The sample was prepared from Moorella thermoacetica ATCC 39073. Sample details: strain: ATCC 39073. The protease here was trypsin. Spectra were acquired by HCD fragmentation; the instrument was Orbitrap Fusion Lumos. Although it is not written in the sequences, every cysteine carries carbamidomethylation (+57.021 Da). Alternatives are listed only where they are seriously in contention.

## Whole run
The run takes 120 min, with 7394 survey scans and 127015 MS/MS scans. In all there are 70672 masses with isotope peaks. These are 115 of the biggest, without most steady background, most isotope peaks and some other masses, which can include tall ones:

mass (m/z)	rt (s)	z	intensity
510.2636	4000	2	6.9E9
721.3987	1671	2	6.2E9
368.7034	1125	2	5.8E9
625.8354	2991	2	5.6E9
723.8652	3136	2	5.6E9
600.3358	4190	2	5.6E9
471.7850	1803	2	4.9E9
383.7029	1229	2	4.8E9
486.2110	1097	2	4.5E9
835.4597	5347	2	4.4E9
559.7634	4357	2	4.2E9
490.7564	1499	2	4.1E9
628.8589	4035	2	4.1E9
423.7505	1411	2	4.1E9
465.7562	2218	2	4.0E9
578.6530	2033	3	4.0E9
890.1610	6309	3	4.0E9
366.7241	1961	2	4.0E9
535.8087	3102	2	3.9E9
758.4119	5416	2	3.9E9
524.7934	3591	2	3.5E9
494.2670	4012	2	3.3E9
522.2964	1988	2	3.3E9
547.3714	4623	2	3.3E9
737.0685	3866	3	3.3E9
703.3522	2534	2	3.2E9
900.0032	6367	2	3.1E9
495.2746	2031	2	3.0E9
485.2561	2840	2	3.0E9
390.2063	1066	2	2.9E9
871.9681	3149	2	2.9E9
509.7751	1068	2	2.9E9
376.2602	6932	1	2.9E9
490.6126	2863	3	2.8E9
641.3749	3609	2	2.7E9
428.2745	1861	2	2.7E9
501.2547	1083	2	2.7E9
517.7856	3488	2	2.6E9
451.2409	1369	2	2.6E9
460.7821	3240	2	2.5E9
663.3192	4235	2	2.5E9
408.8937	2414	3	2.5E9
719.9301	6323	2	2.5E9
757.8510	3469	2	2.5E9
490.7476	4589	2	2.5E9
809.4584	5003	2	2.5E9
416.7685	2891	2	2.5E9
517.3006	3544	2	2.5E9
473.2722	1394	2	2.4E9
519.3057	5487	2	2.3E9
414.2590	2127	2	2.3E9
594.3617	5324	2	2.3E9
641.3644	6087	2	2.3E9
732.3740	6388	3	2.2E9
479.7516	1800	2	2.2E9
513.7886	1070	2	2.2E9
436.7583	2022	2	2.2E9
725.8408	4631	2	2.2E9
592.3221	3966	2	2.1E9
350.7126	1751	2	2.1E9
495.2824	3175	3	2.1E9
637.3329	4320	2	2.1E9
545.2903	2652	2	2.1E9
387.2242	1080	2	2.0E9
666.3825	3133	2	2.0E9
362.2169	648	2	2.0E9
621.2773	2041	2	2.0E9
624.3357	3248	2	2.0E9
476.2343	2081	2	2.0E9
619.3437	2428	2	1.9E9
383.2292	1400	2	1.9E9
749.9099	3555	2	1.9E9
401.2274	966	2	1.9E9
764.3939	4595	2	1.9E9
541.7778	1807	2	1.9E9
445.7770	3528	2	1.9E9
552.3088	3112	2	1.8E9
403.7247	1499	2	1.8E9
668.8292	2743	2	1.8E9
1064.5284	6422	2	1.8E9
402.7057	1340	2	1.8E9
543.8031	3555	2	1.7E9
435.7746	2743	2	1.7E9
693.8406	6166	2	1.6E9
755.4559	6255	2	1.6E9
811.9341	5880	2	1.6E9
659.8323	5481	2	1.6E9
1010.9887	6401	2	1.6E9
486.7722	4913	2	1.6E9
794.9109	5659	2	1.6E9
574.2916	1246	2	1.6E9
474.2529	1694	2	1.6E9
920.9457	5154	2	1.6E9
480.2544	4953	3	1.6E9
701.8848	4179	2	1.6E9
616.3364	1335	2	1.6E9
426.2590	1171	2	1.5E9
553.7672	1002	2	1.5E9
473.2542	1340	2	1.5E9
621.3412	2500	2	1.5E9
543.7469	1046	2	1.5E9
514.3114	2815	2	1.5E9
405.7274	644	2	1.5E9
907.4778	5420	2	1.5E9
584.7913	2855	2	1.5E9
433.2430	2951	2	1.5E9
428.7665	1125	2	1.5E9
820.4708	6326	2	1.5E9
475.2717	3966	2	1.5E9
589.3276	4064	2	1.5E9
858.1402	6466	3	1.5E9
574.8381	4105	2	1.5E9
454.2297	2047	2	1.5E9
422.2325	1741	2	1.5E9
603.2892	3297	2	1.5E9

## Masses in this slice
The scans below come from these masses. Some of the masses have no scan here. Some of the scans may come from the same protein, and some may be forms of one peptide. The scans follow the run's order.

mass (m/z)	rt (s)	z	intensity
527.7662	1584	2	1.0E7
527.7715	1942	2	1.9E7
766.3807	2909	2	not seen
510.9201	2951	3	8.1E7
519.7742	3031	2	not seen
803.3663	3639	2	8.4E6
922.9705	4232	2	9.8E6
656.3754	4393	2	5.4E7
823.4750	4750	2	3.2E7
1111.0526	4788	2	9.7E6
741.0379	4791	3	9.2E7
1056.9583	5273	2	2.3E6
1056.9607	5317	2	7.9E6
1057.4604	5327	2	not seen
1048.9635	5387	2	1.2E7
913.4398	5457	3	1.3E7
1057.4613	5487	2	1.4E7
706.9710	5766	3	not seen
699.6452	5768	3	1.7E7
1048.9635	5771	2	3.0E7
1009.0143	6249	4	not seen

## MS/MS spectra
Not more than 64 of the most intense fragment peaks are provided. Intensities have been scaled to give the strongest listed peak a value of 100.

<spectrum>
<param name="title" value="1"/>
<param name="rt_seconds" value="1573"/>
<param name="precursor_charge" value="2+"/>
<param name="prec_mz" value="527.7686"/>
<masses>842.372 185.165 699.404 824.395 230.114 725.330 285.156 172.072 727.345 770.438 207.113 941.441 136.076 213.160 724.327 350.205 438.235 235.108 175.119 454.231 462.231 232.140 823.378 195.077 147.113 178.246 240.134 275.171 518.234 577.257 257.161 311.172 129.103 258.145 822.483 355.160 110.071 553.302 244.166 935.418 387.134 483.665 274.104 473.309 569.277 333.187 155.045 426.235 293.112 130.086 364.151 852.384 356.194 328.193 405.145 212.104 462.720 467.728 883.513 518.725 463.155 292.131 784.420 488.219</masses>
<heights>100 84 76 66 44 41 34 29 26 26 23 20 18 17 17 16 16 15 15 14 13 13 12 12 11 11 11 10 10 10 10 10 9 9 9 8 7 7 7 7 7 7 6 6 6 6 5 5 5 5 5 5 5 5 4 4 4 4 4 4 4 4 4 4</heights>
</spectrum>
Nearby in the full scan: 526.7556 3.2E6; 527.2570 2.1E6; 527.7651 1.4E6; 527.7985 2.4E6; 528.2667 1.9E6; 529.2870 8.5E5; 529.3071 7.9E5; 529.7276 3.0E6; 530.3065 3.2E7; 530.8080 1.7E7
Call: LVDGTMYQK
Probability correct: 0.99
Protein: SLH domain-containing protein (Moth_2088, Q2RGQ8)
Assignments: y7 842.372; a2 185.165; y6 727.345; y8 941.441; imm Y 136.076; b2 213.160; y3 438.235; y1 147.113; y2 275.171; y2-H2O 257.161; y1-H2O 129.103; y2-NH3 258.145; internal-DGT 274.104; y4 569.277; y1-NH3 130.086; internal-DGTM 405.145

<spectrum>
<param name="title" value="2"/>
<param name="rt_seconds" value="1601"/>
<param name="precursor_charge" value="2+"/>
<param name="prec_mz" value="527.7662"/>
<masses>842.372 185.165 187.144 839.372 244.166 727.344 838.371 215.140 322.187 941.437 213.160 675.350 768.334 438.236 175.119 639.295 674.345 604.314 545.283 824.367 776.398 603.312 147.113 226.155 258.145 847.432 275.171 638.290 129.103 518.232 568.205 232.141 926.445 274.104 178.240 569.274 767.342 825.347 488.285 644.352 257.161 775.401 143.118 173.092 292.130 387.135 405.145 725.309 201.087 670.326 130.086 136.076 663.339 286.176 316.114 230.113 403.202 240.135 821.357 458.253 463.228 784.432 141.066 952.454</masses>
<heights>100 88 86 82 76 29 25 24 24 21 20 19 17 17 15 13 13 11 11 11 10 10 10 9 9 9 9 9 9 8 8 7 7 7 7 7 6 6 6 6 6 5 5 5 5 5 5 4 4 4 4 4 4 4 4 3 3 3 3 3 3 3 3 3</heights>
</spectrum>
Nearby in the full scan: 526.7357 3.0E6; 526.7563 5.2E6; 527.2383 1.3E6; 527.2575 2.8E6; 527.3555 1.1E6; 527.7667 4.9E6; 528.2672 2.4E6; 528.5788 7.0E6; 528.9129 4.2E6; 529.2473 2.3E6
The same precursor as scan 1 and at about the same time. Recurring here: that scan's b2, y1, y2, y3, y4, y6, y7 and y8.
Call: LVDGTMYQK
Probability correct: 0.99
Protein: SLH domain-containing protein (Moth_2088, Q2RGQ8)
Assignments: y7 842.372; a2 185.165; y6 727.344; y8 941.437; b2 213.160; y3 438.236; y7-H2O 824.367; y1 147.113; y2-NH3 258.145; y2 275.171; y1-H2O 129.103; internal-DGT 274.104; y4 569.274; y7-NH3 825.347; y2-H2O 257.161; internal-DGTM 405.145; y5 670.326; y1-NH3 130.086; imm Y 136.076

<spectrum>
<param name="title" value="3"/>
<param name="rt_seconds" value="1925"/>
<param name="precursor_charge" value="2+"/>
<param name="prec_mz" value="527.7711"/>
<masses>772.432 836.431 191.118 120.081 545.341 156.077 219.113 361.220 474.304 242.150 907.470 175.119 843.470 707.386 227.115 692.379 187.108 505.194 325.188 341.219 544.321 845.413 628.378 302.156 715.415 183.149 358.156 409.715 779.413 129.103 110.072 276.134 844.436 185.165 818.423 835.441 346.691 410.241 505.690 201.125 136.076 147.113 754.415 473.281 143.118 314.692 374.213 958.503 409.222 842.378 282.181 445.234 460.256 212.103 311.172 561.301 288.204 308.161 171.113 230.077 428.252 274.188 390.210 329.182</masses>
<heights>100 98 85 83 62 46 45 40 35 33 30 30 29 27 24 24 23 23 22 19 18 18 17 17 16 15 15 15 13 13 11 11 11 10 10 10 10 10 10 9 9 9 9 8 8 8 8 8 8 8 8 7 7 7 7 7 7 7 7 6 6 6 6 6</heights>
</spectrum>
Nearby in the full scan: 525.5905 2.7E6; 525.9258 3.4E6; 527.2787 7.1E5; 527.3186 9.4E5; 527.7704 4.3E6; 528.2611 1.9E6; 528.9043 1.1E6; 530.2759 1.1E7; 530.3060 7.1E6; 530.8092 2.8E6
Call: FAGSM[+15.9949]AISVR
Probability correct: 0.99
Protein: SLH domain-containing protein (Moth_2088, Q2RGQ8)
Assignments: y8-CH4SO 772.432; y8 836.431; a2 191.118; imm F 120.081; y5 545.341; b2 219.113; y3 361.220; y4 474.304; y9 907.470; y1 175.119; y9-CH4SO 843.470; y6 692.379; internal-SV 187.108; y6-CH4SO 628.378; y7-CH4SO 715.415; y8-H2O^2 409.715; y7 779.413; b3 276.134; y8-H2O 818.423; y6^2 346.691; internal-IS 201.125; y6-CH4SO^2 314.692; y9-H2O^2 445.234; y2 274.188; y7^2 390.210
Apparently also in the isolation window: FAQYAVAGAR, charge 2, m/z 527.28; its peaks: y4 374.213; y5 473.281; y6 544.321; y7 707.386; y8 835.441

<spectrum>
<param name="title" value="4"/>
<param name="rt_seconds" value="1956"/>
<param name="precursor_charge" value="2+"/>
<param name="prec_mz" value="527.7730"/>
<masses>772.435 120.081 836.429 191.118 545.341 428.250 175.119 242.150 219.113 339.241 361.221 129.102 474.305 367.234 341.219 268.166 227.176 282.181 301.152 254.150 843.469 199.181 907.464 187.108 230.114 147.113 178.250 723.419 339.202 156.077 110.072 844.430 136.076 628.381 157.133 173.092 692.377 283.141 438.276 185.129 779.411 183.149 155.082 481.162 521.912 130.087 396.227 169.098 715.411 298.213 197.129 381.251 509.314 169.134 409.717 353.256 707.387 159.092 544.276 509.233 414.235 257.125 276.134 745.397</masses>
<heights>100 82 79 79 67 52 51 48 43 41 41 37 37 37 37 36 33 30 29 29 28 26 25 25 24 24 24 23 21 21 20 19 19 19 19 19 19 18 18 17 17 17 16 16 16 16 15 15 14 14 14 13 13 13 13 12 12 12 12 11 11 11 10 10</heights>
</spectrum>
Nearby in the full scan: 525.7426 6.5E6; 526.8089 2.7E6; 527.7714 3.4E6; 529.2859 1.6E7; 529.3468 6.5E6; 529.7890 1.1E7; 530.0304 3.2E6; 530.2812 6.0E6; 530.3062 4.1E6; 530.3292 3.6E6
Same precursor as scan 3. Recurring here: that scan's y1, y3, y4, y5, y6, y7, y8 and y9.
Call: FAGSM[+15.9949]AISVR
Probability correct: 0.99
Protein: SLH domain-containing protein (Moth_2088, Q2RGQ8)
Assignments: y8-CH4SO 772.435; imm F 120.081; y8 836.429; a2 191.118; y5 545.341; y1 175.119; b2 219.113; y3 361.221; y4 474.305; y9-CH4SO 843.469; y9 907.464; y6-CH4SO 628.381; y6 692.377; y7 779.411; y7-CH4SO 715.411; y8-H2O^2 409.717; b3 276.134

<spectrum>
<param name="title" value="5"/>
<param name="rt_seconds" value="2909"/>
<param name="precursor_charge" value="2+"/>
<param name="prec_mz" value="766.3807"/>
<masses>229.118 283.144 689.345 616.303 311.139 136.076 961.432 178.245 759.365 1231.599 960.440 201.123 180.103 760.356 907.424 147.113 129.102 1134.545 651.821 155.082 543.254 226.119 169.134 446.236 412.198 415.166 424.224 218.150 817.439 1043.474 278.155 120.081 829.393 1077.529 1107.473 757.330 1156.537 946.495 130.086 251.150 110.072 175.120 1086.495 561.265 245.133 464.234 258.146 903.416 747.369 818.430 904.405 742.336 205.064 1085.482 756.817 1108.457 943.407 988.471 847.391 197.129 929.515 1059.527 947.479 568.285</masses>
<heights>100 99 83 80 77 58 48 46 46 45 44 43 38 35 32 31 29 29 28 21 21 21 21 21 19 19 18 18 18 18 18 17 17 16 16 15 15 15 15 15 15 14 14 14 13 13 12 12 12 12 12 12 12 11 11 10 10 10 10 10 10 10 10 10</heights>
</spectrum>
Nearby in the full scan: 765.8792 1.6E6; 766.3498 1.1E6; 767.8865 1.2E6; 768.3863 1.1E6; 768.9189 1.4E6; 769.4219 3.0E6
Call: VEAPGMEKPQWMK picked at isotope +1
Probability correct: 0.99
Protein: SLH domain-containing protein (Moth_2088, Q2RGQ8)
Assignments: b2 229.118; y5 689.345; y10^2 616.303; y10 1231.599; a2 201.123; y1 147.113; y1-H2O 129.102; y9 1134.545; y11^2 651.821; internal-APG 226.119; internal-PQW 412.198; internal-PGME 415.166; y6 817.439; y2 278.155; y8 1077.529; y1-NH3 130.086; y3 464.234

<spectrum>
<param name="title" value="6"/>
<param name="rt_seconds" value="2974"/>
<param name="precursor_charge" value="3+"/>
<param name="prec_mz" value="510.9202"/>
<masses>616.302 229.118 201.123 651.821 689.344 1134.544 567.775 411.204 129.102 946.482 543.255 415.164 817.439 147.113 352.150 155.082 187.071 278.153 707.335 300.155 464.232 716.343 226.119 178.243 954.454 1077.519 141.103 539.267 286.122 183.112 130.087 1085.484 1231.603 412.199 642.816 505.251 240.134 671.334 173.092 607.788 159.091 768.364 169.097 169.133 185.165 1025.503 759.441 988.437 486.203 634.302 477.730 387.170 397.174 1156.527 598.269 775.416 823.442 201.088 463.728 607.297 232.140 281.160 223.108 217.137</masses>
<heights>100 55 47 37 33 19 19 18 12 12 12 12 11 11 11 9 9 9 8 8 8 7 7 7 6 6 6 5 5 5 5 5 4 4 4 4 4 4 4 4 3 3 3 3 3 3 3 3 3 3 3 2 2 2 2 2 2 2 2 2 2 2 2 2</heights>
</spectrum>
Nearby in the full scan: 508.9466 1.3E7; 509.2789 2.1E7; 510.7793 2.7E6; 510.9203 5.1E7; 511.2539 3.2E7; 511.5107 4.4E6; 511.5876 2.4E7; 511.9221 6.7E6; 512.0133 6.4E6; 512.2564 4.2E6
Call: VEAPGMEKPQWMK
Probability correct: 0.99
Protein: SLH domain-containing protein (Moth_2088, Q2RGQ8)
Assignments: y10^2 616.302; b2 229.118; a2 201.123; y11^2 651.821; y5 689.344; y9 1134.544; y9^2 567.775; y10^3 411.204; y1-H2O 129.102; y7 946.482; internal-PGME 415.164; y6 817.439; y1 147.113; internal-PG 155.082; y2 278.153; y12-H2O^2 707.335; b3 300.155; y3 464.232; y12^2 716.343; internal-PQ 226.119; y8 1077.519; internal-AP-CO 141.103; y8^2 539.267; internal-PGM 286.122; y1-NH3 130.087; y10 1231.603; internal-PQW 412.199; y11-H2O^2 642.816; internal-EA-CO 173.092; y10-NH3^2 607.788; imm W 159.091; internal-AP 169.097; internal-EA 201.088; y10-H2O^2 607.297

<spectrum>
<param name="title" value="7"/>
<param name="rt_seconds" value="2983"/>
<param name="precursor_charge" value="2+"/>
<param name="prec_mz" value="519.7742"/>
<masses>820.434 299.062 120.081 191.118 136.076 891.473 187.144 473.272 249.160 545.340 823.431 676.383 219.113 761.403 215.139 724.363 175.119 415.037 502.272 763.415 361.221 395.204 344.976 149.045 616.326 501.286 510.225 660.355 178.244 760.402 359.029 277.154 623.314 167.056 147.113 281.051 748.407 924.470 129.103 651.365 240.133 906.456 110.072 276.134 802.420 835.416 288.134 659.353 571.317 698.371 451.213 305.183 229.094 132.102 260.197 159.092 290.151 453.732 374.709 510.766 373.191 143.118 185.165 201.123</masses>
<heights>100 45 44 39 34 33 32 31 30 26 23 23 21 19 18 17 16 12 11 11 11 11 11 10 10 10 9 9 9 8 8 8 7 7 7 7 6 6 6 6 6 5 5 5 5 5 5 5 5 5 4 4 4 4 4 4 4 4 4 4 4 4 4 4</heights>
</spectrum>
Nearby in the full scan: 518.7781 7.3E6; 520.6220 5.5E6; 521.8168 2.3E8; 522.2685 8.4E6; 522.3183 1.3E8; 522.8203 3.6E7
Relative to scan 3, the neutral mass is about 15.99 Da lighter. Recurring here: scan 3's b2, b3, y1, y3 and y5. Moved by the same mass: scan 3's y6 to 676.383, y7 to 763.415, y8 to 820.434, y9 to 891.473.
Call: FAGSMAISVR
Probability correct: 0.99
Protein: SLH domain-containing protein (Moth_2088, Q2RGQ8)
Assignments: y8 820.434; imm F 120.081; a2 191.118; y9 891.473; y5 545.340; y6 676.383; b2 219.113; y1 175.119; y7 763.415; y3 361.221; b3 276.134; y8-H2O 802.420; y6-NH3 659.353; p-H2O^2 510.766

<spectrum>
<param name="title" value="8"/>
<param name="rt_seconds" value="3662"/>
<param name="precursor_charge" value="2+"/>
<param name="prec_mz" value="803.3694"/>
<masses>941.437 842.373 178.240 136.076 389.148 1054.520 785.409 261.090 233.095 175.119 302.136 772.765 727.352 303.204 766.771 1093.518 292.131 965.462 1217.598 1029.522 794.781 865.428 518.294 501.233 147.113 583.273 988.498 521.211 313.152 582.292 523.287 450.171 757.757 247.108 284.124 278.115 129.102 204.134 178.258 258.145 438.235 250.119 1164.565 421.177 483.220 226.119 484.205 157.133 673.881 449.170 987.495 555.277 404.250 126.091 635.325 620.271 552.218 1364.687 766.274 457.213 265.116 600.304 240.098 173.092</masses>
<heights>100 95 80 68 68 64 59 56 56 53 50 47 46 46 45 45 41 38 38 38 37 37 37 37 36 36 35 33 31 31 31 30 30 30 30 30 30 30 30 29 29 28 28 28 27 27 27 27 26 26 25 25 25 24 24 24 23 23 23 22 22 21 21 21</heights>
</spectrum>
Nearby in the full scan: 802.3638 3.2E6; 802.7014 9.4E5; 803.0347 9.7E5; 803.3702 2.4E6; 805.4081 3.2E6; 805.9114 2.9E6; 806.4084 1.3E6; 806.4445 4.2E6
Against scan 1, this peptide measures about 551.20 Da heavier. Shared peaks include scan 1's y1, y3, y6, y7 and y8.
Call: MEQYLVDGTMYQK
Probability correct: 0.99
Protein: SLH domain-containing protein (Moth_2088, Q2RGQ8)
Assignments: y8 941.437; y7 842.373; imm Y 136.076; b3 389.148; y9 1054.520; b2 261.090; a2 233.095; y6 727.352; y10 1217.598; y1 147.113; y1-H2O 129.102; y2-NH3 258.145; y3 438.235; b4 552.218; y10-H2O^2 600.304

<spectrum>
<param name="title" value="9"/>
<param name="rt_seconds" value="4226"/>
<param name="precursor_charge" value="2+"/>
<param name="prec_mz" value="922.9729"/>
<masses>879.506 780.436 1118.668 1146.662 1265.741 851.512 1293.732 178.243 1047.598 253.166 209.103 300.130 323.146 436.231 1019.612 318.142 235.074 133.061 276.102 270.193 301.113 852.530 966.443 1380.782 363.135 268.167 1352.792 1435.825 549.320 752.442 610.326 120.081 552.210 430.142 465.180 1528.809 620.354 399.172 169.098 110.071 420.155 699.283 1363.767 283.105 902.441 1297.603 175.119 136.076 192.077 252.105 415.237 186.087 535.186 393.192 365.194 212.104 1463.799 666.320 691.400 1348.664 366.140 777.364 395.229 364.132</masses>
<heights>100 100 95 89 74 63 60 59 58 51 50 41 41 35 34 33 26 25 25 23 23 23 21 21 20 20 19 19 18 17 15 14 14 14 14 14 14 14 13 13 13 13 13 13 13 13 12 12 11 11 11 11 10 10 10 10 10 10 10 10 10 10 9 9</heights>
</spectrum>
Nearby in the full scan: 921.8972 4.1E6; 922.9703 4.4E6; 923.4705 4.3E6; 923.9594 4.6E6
Call: LRPGVAGEVPAVFSM[+15.9949]QGN
Probability correct: 0.99
Protein: SLH domain-containing protein (Moth_2088, Q2RGQ8)
Assignments: b9 879.506; b8 780.436; a12 1118.668; b12 1146.662; a13 1265.741; a9 851.512; b13 1293.732; b11 1047.598; b2-NH3 253.166; y3-H2O 300.130; y3 318.142; y1 133.061; b2 270.193; y3-NH3 301.113; y9 966.443; b14 1380.782; internal-SM[+15.9949]Q 363.135; internal-VPA 268.167; a8 752.442; imm F 120.081; y5 552.210; y4 465.180; internal-SM[+15.9949]QG 420.155; y6 699.283; y9-CH4SO 902.441; internal-PAVF 415.237; y5-NH3 535.186; b15-CH4SO 1463.799

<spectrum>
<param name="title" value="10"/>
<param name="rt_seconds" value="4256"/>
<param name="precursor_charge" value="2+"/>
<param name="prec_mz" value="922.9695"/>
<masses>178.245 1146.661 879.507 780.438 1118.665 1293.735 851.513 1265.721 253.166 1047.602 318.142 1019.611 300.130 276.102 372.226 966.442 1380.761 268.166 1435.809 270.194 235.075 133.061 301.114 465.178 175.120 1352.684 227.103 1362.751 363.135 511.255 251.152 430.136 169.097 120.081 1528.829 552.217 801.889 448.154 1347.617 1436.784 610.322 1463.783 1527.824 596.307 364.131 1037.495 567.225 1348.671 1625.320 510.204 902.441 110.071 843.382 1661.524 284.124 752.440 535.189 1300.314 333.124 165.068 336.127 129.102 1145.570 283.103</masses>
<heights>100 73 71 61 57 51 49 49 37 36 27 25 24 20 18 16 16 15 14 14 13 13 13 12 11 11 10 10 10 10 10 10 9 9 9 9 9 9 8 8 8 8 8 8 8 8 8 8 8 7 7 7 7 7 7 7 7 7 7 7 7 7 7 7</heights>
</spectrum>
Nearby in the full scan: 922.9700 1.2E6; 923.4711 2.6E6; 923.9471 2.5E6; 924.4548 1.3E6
Same precursor as scan 9 and at about the same time. Recurring here: that scan's b12, b13, b14, y1, y3, y4, y5 and y9.
Call: LRPGVAGEVPAVFSM[+15.9949]QGN
Probability correct: 0.99
Protein: SLH domain-containing protein (Moth_2088, Q2RGQ8)
Assignments: b12 1146.661; b9 879.507; b8 780.438; a12 1118.665; b13 1293.735; a9 851.513; b2-NH3 253.166; b11 1047.602; y3 318.142; y3-H2O 300.130; internal-M[+15.9949]Q 276.102; y9 966.442; b14 1380.761; internal-VPA 268.166; b2 270.194; internal-SM[+15.9949] 235.075; y1 133.061; y3-NH3 301.114; y4 465.178; b14-H2O 1362.751; internal-SM[+15.9949]Q 363.135; internal-PGVAGE 511.255; internal-PA 169.097; imm F 120.081; b15 M+1 1528.829; y5 552.217; y4-NH3 448.154; b15 1527.824; internal-FSM[+15.9949]Q 510.204; y9-CH4SO 902.441; a8 752.440; y5-NH3 535.189; internal-M[+15.9949]QG 333.124

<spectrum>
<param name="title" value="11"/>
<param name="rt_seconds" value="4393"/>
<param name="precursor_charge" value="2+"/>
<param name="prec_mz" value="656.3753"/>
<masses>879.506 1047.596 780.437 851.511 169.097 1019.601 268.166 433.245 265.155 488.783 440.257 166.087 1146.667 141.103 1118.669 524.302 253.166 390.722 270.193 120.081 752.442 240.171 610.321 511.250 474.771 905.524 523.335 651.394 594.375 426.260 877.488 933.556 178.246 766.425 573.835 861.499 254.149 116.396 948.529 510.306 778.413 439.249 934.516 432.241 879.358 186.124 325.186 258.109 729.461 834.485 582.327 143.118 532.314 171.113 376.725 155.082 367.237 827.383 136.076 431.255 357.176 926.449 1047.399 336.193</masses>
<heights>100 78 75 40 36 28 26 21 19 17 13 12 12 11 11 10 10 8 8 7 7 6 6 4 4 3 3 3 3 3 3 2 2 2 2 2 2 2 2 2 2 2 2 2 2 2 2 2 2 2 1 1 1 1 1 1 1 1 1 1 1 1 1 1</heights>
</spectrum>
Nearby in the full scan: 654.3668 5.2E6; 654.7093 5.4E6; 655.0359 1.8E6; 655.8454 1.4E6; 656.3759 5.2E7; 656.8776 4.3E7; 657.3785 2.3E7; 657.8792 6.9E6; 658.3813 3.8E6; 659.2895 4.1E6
Compared with scan 10, the neutral mass is about 533.19 Da lighter. The peaks in common include scan 10's b2, b8, b9, b11 and b12. Shifted by that mass: scan 10's y9 to 433.245 (y4 here).
Call: LRPGVAGEVPAVF
Probability correct: 0.99
Protein: SLH domain-containing protein (Moth_2088, Q2RGQ8)
Assignments: b9 879.506; b11 1047.596; b8 780.437; a9 851.511; internal-PA 169.097; a11 1019.601; internal-VPA 268.166; y4 433.245; y2 265.155; b10^2 488.783; b9^2 440.257; y1 166.087; b12 1146.667; internal-PA-CO 141.103; a12 1118.669; b11^2 524.302; b2-NH3 253.166; b8^2 390.722; b2 270.193; imm F 120.081; a8 752.442; internal-PGVAGE 511.250; b5 523.335; b7 651.394; b6 594.375; b12^2 573.835; b9-H2O 861.499; internal-PGV 254.149; internal-PGVA 325.186; internal-AGE 258.109; internal-VA-CO 143.118; y5 532.314; internal-VA 171.113; internal-PG 155.082; internal-VPAV 367.237; b9-H2O^2 431.255; internal-VAGE 357.176; y3 336.193

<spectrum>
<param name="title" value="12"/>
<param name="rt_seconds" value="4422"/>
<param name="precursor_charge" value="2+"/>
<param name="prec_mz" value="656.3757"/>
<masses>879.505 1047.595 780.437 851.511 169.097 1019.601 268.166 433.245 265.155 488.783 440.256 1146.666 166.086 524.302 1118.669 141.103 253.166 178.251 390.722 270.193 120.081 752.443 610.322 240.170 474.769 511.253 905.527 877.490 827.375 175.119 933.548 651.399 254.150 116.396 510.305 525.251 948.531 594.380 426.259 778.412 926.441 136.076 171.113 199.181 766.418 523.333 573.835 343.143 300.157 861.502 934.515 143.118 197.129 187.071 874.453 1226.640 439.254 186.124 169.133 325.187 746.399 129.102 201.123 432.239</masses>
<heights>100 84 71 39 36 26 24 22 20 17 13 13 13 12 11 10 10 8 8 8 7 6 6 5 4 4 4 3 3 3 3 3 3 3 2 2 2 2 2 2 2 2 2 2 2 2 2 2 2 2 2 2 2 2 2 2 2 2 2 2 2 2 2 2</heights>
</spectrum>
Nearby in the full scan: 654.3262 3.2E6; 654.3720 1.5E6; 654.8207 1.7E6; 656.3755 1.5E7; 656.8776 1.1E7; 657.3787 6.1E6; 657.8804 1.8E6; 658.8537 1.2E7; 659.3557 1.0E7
Same precursor as scan 11 and at about the same time. Recurring here: that scan's b10^2, b11, b11^2, b12, b12^2, y1, y2 and y4.
Call: LRPGVAGEVPAVF
Probability correct: 0.99
Protein: SLH domain-containing protein (Moth_2088, Q2RGQ8)
Assignments: b9 879.505; b11 1047.595; b8 780.437; a9 851.511; internal-PA 169.097; a11 1019.601; internal-VPA 268.166; y4 433.245; y2 265.155; b10^2 488.783; b9^2 440.256; b12 1146.666; y1 166.086; b11^2 524.302; a12 1118.669; internal-PA-CO 141.103; b2-NH3 253.166; b8^2 390.722; b2 270.193; imm F 120.081; a8 752.443; internal-PGVAGE 511.253; b7 651.399; internal-PGV 254.150; internal-VA 171.113; b5 523.333; b12^2 573.835; b9-H2O 861.502; internal-VA-CO 143.118; internal-VP 197.129; internal-GE 187.071; internal-VP-CO 169.133; internal-PGVA 325.187

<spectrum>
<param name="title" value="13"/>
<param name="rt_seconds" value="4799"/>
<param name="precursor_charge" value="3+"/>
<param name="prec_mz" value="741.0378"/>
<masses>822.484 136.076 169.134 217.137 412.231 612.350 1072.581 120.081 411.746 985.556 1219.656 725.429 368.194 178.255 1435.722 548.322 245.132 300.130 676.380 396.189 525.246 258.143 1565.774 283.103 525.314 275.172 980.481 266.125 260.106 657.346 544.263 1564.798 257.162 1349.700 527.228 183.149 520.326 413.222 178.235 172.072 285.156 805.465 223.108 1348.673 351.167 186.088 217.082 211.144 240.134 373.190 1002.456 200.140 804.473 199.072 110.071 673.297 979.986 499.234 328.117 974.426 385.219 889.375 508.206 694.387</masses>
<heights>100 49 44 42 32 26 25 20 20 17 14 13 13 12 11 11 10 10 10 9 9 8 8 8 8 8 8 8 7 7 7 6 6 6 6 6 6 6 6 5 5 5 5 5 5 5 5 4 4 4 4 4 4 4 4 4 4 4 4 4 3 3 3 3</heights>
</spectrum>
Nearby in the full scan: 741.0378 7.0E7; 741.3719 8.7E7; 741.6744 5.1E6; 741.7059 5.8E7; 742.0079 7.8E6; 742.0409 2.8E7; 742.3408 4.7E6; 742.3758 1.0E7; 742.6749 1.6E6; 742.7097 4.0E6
Call: IMQGNIESEFSYPLSLHQK
Probability correct: 0.99
Protein: SLH domain-containing protein (Moth_2088, Q2RGQ8)
Assignments: y7 822.484; imm Y 136.076; a2 217.137; y3 412.231; y5 612.350; y9 1072.581; imm F 120.081; y7^2 411.746; y8 985.556; y10 1219.656; y6 725.429; y12 1435.722; internal-PLSLH 548.322; b2 245.132; internal-QGN 300.130; internal-PLSLHQ 676.380; y2-NH3 258.143; y4 525.314; y2 275.172; y17-NH3^2 980.481; internal-HQ 266.125; internal-MQ 260.106; b6 657.346; b5 544.263; y2-H2O 257.162; b5-NH3 527.228; internal-PL-CO 183.149; internal-GN 172.072; internal-GNI 285.156; y7-NH3 805.465; y11 1348.673; internal-QG 186.088; internal-ES 217.082; internal-PL 211.144; b3 373.190; b9 1002.456; y7-H2O 804.473; internal-ES-H2O 199.072; imm H 110.071; y17-H2O^2 979.986

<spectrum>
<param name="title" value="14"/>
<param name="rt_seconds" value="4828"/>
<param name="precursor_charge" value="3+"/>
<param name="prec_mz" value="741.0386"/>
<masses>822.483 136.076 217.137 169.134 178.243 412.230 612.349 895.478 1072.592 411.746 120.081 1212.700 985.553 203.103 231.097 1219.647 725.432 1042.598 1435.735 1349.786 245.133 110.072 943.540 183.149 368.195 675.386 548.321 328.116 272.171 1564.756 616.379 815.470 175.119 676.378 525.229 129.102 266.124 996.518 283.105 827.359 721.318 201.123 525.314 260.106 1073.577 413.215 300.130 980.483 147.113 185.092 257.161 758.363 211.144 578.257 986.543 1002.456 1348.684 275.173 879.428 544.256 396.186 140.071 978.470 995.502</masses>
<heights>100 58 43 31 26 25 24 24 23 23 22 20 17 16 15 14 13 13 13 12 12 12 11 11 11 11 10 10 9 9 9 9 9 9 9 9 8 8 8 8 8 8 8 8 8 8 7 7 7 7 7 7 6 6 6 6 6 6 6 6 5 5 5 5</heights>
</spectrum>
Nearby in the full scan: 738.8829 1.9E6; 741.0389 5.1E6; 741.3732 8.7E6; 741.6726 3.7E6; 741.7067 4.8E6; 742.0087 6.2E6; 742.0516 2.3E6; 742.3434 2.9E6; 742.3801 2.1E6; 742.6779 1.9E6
Same precursor as scan 13 and at about the same time. Recurring here: that scan's y6, y7, y7^2, y8, y9, y10, y11 and y12.
Call: IMQGNIESEFSYPLSLHQK
Probability correct: 0.99
Protein: SLH domain-containing protein (Moth_2088, Q2RGQ8)
Assignments: y7 822.483; imm Y 136.076; a2 217.137; y3 412.230; y5 612.349; y9 1072.592; y7^2 411.746; imm F 120.081; y8 985.553; y10 1219.647; y6 725.432; y12 1435.735; b2 245.133; imm H 110.072; internal-PL-CO 183.149; internal-PLSLH 548.321; y13 1564.756; internal-PLSLHQ 676.378; y1-H2O 129.102; internal-HQ 266.124; internal-LS 201.123; y4 525.314; internal-MQ 260.106; internal-QGNI 413.215; internal-QGN 300.130; y17-NH3^2 980.483; y1 147.113; y2-H2O 257.161; internal-PL 211.144; b9 1002.456; y11 1348.684; y2 275.173; b5 544.256

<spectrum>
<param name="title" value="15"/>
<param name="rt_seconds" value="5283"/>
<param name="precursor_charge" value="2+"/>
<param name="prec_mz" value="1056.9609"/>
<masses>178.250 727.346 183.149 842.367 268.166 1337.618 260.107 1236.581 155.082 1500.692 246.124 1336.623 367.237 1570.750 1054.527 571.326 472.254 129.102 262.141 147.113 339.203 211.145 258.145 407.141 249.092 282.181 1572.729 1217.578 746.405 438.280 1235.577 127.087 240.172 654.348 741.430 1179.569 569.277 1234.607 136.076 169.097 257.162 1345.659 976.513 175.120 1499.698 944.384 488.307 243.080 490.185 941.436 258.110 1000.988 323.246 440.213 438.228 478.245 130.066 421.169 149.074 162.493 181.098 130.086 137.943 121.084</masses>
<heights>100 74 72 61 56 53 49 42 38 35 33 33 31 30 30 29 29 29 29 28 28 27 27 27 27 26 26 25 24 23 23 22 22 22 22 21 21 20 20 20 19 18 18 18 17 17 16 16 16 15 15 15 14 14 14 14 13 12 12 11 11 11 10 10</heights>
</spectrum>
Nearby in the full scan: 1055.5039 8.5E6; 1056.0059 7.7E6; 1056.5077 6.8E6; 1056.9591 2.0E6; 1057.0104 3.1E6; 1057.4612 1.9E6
Compared with scan 8, this peptide measures about 507.18 Da heavier. The peaks in common include scan 8's y1, y3, y6, y7, y8, y9 and y10.
Call: MQM[+15.9949]TMEQYLVDGTMYQK
Probability correct: 0.95
Protein: SLH domain-containing protein (Moth_2088, Q2RGQ8)
Assignments: y6 727.346; y7 842.367; b2 260.107; y9 1054.527; y1-H2O 129.102; y1 147.113; y2-NH3 258.145; b3 407.141; y10 1217.578; y4 569.277; imm Y 136.076; y2-H2O 257.162; y11 1345.659; b2-NH3 243.080; b4-H2O 490.185; y8 941.436; y3 438.228; internal-EQY 421.169; y1-NH3 130.086

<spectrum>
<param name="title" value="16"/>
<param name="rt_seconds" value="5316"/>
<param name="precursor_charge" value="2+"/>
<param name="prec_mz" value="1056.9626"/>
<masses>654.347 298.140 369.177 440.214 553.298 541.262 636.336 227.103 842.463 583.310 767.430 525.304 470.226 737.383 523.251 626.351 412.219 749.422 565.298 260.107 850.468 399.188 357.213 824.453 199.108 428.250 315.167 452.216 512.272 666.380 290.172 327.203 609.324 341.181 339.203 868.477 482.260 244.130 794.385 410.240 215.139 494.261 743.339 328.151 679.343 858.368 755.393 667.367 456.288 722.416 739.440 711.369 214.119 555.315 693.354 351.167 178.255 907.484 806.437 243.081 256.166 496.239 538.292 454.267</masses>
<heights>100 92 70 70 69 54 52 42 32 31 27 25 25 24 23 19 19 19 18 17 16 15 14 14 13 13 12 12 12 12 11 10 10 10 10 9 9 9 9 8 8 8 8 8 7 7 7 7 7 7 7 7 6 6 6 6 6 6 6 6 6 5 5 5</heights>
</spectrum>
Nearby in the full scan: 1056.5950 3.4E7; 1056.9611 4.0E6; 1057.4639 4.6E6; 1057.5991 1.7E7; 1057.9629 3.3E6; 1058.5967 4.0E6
Call: MQMTMEQYLVDGTM[+15.9949]YQK
Probability correct: 0.60
Other candidates: another sequence or form (0.40)
Protein: SLH domain-containing protein (Moth_2088, Q2RGQ8), if the peptide is right
Assignments: b2 260.107; y6 743.339; y6-CH4SO 679.343; y7 858.368; b2-NH3 243.081

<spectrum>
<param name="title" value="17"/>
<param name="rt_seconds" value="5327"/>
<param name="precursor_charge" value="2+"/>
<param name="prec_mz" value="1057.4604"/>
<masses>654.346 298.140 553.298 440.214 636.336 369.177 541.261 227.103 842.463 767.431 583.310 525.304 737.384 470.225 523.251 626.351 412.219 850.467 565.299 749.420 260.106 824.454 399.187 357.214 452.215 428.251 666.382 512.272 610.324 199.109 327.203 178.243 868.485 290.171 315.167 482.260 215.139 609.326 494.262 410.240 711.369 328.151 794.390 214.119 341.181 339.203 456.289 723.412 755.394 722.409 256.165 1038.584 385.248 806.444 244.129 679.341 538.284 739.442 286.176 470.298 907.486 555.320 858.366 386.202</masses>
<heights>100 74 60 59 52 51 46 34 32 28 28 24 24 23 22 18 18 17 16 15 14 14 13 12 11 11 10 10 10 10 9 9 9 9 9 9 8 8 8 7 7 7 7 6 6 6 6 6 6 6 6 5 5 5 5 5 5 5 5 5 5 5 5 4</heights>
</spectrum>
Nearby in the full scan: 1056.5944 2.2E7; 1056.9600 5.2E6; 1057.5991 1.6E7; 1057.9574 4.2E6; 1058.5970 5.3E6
Call: MQMTMEQYLVDGTM[+15.9949]YQK picked at isotope +1
Probability correct: 0.30
Other candidates: another sequence or form (0.70)
Protein: SLH domain-containing protein (Moth_2088, Q2RGQ8), if the peptide is right
Assignments: b2 260.106; y6-CH4SO 679.341; y7 858.366

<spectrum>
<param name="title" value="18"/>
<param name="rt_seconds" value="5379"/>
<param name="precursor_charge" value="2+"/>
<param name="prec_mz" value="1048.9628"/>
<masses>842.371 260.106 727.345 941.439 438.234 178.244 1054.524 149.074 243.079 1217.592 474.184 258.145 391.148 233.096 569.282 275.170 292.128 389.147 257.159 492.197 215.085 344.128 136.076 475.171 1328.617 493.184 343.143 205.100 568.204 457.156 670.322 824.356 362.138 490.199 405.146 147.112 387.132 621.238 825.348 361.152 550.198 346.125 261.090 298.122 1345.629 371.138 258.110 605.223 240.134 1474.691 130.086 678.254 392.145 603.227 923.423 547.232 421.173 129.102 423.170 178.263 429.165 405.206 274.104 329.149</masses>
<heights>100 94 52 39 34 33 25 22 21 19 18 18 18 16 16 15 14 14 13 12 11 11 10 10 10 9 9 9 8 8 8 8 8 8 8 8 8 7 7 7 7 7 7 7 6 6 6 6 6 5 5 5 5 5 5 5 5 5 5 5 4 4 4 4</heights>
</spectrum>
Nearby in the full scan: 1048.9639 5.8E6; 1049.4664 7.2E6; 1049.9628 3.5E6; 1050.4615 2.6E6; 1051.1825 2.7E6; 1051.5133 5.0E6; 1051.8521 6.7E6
Compared with scan 15, this peptide measures about 16.00 Da lighter. Recurring here: scan 15's y1, y3, y4, y6, y7, y8, y9 and y10. Shifted by that mass: that scan's b3 to 391.148.
Call: MQMTMEQYLVDGTMYQK
Probability correct: 0.99
Protein: SLH domain-containing protein (Moth_2088, Q2RGQ8)
Assignments: y7 842.371; b2 260.106; y6 727.345; y8 941.439; y3 438.234; y9 1054.524; b2-NH3 243.079; y10 1217.592; b4-H2O 474.184; y2-NH3 258.145; b3 391.148; internal-MT 233.096; y4 569.282; y2 275.170; internal-QY 292.128; internal-MEQ 389.147; y2-H2O 257.159; b4 492.197; internal-MT-H2O 215.085; internal-TME-H2O 344.128; imm Y 136.076; b4-NH3 475.171; y11-NH3 1328.617; internal-QMT-H2O 343.143; internal-MT-CO 205.100; y5 670.322; y7-H2O 824.356; internal-TME 362.138; internal-TMEQ 490.199; internal-DGTM 405.146; y1 147.112; y7-NH3 825.348; internal-QMT 361.152; internal-ME 261.090; internal-MEQ-H2O 371.138; internal-EQ 258.110; b5-H2O 605.223; y12 1474.691; y1-NH3 130.086; y8-H2O 923.423; internal-EQY 421.173; y1-H2O 129.102; internal-MYQ 423.170; internal-DGT 274.104

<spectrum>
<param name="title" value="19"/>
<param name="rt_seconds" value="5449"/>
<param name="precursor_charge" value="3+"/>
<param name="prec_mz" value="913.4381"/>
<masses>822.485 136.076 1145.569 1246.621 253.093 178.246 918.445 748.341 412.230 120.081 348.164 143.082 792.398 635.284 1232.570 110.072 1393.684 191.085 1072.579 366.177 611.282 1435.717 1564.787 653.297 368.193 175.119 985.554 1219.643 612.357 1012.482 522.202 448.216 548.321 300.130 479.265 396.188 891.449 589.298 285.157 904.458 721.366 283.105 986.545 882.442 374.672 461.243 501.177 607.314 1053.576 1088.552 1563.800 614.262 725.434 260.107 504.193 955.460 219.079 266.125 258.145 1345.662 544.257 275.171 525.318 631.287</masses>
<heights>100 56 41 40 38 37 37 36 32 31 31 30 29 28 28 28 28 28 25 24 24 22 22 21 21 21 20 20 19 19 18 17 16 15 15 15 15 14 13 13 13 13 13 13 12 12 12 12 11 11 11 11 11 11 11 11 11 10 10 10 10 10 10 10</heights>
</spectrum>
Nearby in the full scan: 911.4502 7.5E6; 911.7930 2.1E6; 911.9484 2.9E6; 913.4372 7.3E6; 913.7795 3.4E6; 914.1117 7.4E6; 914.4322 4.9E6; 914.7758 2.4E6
Against scan 14, this peptide measures about 517.20 Da heavier. Recurring here: scan 14's y5, y6, y7, y8, y9, y10, y12 and y13.
Call: SMQGNIMQGNIESEFSYPLSLHQK
Probability correct: 0.99
Protein: SLH domain-containing protein (Moth_2088, Q2RGQ8)
Assignments: y7 822.485; imm Y 136.076; y3 412.230; imm F 120.081; b22^2 1232.570; imm H 110.072; a2 191.085; y9 1072.579; y12 1435.717; y13 1564.787; y8 985.554; y10 1219.643; y5 612.357; internal-PLSLH 548.321; internal-QGN 300.130; internal-GNI 285.157; internal-SYPL 461.243; b5-NH3 501.177; b6-NH3 614.262; y6 725.434; b2 219.079; y2-NH3 258.145; y2 275.171; y4 525.318; b6 631.287

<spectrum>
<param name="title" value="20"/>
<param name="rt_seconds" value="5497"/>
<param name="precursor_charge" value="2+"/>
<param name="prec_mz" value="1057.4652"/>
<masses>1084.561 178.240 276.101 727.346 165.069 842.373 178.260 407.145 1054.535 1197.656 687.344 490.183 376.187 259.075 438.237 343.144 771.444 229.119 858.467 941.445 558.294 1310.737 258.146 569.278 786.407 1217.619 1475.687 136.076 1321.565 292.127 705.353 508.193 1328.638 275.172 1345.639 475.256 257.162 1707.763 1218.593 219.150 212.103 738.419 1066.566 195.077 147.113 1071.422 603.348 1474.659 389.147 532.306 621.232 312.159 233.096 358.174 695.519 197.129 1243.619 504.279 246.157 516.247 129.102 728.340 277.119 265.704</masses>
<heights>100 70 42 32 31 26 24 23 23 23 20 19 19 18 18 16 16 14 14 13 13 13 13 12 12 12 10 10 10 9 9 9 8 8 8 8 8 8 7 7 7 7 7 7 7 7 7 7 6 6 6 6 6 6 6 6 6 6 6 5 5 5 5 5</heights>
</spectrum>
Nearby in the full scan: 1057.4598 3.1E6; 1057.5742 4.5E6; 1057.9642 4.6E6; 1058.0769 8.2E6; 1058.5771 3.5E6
Call: M[+15.9949]QMTMEQYLVDGTMYQK picked at isotope +1
Probability correct: 0.98
Protein: SLH domain-containing protein (Moth_2088, Q2RGQ8)
Assignments: b2 276.101; y6 727.346; y7 842.373; b3 407.145; y9 1054.535; b4-H2O 490.183; b2-NH3 259.075; y3 438.237; b3-CH4SO 343.144; y8 941.445; y2-NH3 258.146; y4 569.278; imm Y 136.076; b4 508.193; y11-NH3 1328.638; y2 275.172; y11 1345.639; y2-H2O 257.162; b2-CH4SO 212.103; y1 147.113; internal-MEQ 389.147; internal-QYLV 504.279; y1-H2O 129.102

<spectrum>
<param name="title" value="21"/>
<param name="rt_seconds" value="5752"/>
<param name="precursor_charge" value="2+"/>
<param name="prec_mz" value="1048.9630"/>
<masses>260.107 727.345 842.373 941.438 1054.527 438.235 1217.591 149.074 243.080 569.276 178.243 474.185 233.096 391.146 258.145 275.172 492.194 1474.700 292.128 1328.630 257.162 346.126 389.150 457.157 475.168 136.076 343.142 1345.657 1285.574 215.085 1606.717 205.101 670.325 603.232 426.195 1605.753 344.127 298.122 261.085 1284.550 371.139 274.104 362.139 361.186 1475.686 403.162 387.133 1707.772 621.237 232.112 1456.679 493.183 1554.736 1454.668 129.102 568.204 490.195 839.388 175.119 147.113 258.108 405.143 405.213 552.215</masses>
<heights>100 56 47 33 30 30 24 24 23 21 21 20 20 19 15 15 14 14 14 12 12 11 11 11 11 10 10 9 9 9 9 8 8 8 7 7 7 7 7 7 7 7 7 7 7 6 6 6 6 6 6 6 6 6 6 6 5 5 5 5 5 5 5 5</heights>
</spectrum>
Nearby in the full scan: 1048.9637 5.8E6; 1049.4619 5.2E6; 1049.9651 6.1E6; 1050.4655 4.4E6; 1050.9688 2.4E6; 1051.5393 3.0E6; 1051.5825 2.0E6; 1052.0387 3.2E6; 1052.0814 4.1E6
Same precursor as scan 18, but 6 min later. Shared peaks include scan 18's y4, y5, y6, y7, y8, y9, y10 and y12.
Call: MQMTMEQYLVDGTMYQK
Probability correct: 0.99
Protein: SLH domain-containing protein (Moth_2088, Q2RGQ8)
Assignments: b2 260.107; y6 727.345; y7 842.373; y8 941.438; y9 1054.527; y3 438.235; y10 1217.591; b2-NH3 243.080; y4 569.276; b4-H2O 474.185; internal-MT 233.096; b3 391.146; y2-NH3 258.145; y2 275.172; b4 492.194; y12 1474.700; internal-QY 292.128; y11-NH3 1328.630; y2-H2O 257.162; internal-MEQ 389.150; b4-NH3 475.168; imm Y 136.076; y11 1345.657; internal-MT-H2O 215.085; internal-MT-CO 205.101; y5 670.325; internal-TME-H2O 344.127; internal-MEQ-H2O 371.139; internal-DGT 274.104; internal-TME 362.139; a2 232.112; y12-H2O 1456.679; internal-MTME 493.183; y1-H2O 129.102; internal-TMEQ 490.195; y1 147.113; internal-EQ 258.108; internal-DGTM 405.143; internal-QYL 405.213; internal-MEQY 552.215

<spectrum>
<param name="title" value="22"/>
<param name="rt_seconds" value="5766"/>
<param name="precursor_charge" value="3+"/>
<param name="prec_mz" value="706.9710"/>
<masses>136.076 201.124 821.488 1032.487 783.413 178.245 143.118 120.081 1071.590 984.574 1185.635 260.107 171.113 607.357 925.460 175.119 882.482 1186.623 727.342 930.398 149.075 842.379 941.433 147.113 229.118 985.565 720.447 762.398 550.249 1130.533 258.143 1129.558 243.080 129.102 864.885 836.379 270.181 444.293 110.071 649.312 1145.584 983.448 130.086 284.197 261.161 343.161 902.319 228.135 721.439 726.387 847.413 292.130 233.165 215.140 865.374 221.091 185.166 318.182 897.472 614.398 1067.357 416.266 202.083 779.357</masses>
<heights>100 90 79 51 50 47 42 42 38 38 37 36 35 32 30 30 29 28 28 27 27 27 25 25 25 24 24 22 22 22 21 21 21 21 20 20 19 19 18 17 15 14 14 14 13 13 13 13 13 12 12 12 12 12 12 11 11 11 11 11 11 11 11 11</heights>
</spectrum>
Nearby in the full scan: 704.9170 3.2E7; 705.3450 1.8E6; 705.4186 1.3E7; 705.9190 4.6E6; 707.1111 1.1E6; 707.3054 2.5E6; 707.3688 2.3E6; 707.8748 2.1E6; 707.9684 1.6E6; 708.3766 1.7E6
Call: MQMTMEQYLVDGTMYQK with a sodium ion in place of a proton (+21.982 Da) (unlocalised)
Probability correct: 0.40
Other candidates: another sequence or form (0.60)
Protein: SLH domain-containing protein (Moth_2088, Q2RGQ8), if the peptide is right
Assignments: imm Y 136.076; b2 260.107; y6 727.342; y15^2 930.398; y7 842.379; y8 941.433; y1 147.113; y2-NH3 258.143; b2-NH3 243.080; y1-H2O 129.102; y14^2 864.885; y1-NH3 130.086; b7 902.319

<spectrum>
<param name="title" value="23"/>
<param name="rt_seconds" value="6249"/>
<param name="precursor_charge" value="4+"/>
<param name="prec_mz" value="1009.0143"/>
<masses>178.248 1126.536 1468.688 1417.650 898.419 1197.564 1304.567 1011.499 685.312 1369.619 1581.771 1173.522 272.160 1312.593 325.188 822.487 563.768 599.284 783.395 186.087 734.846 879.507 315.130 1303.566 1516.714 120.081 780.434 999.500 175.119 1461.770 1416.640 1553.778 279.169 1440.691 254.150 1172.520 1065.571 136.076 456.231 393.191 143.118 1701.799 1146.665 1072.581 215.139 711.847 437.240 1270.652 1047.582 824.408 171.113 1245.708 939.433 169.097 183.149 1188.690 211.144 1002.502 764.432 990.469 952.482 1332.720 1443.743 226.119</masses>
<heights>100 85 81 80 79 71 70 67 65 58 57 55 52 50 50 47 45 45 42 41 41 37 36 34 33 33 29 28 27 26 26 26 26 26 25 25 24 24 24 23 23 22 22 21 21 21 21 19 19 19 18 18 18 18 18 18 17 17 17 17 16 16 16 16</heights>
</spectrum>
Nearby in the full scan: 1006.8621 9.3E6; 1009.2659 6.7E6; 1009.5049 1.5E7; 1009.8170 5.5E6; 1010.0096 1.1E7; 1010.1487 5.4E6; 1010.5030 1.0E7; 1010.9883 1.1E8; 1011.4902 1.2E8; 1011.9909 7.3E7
Call: LRPGVAGEVPAVFSMQGNIMQGNIESEFSYPLSLHQK picked at isotope +2
Probability correct: 0.55
Other candidates: another sequence or form (0.45)
Protein: SLH domain-containing protein (Moth_2088, Q2RGQ8), if the peptide is right
Assignments: y7 822.487; b9 879.507; imm F 120.081; b8 780.434; b3-H2O^2 175.119; imm Y 136.076; b12 1146.665; y9 1072.581

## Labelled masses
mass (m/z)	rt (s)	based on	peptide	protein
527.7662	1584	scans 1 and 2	LVDGTMYQK	SLH domain-containing protein (Q2RGQ8)
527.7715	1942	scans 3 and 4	FAGSM[+15.9949]AISVR	SLH domain-containing protein (Q2RGQ8)
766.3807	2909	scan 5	VEAPGMEKPQWMK picked at isotope +1	SLH domain-containing protein (Q2RGQ8)
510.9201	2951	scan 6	VEAPGMEKPQWMK	SLH domain-containing protein (Q2RGQ8)
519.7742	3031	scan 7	FAGSMAISVR	SLH domain-containing protein (Q2RGQ8)
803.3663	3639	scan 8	MEQYLVDGTMYQK	SLH domain-containing protein (Q2RGQ8)
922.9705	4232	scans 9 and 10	LRPGVAGEVPAVFSM[+15.9949]QGN	SLH domain-containing protein (Q2RGQ8)
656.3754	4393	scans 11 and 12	LRPGVAGEVPAVF	SLH domain-containing protein (Q2RGQ8)
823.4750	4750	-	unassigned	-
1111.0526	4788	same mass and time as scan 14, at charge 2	IMQGNIESEFSYPLSLHQK	SLH domain-containing protein (Q2RGQ8)
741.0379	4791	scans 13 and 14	IMQGNIESEFSYPLSLHQK	SLH domain-containing protein (Q2RGQ8)
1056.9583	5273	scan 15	MQM[+15.9949]TMEQYLVDGTMYQK	SLH domain-containing protein (Q2RGQ8)
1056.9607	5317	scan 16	MQMTMEQYLVDGTM[+15.9949]YQK (uncertain)	SLH domain-containing protein (Q2RGQ8), if the peptide is right
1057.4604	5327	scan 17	MQMTMEQYLVDGTM[+15.9949]YQK picked at isotope +1 (only a guess)	SLH domain-containing protein (Q2RGQ8), if the peptide is right
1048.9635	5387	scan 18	MQMTMEQYLVDGTMYQK	SLH domain-containing protein (Q2RGQ8)
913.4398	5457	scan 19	SMQGNIMQGNIESEFSYPLSLHQK	SLH domain-containing protein (Q2RGQ8)
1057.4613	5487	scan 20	M[+15.9949]QMTMEQYLVDGTMYQK picked at isotope +1	SLH domain-containing protein (Q2RGQ8)
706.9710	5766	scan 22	MQMTMEQYLVDGTMYQK and a sodium ion in place of a proton (+21.982 Da), position not fixed by the fragments (only a guess)	SLH domain-containing protein (Q2RGQ8), if the peptide is right
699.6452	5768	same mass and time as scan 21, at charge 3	MQMTMEQYLVDGTMYQK	SLH domain-containing protein (Q2RGQ8)
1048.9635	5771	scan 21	MQMTMEQYLVDGTMYQK	SLH domain-containing protein (Q2RGQ8)
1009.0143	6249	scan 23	LRPGVAGEVPAVFSMQGNIMQGNIESEFSYPLSLHQK picked at isotope +2 (uncertain)	SLH domain-containing protein (Q2RGQ8), if the peptide is right

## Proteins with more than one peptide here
- Scans 1, 2, 3, 4, 5, 6, 7, 8, 9, 10, 11, 12, 13, 14, 15, 18, 19, 20 and 21: 9 peptides of SLH domain-containing protein (Moth_2088, Q2RGQ8). These scans cover residues 198-244 and 267-296 of its 468 residues. Scans 16, 17, 22 and 23 may belong here too.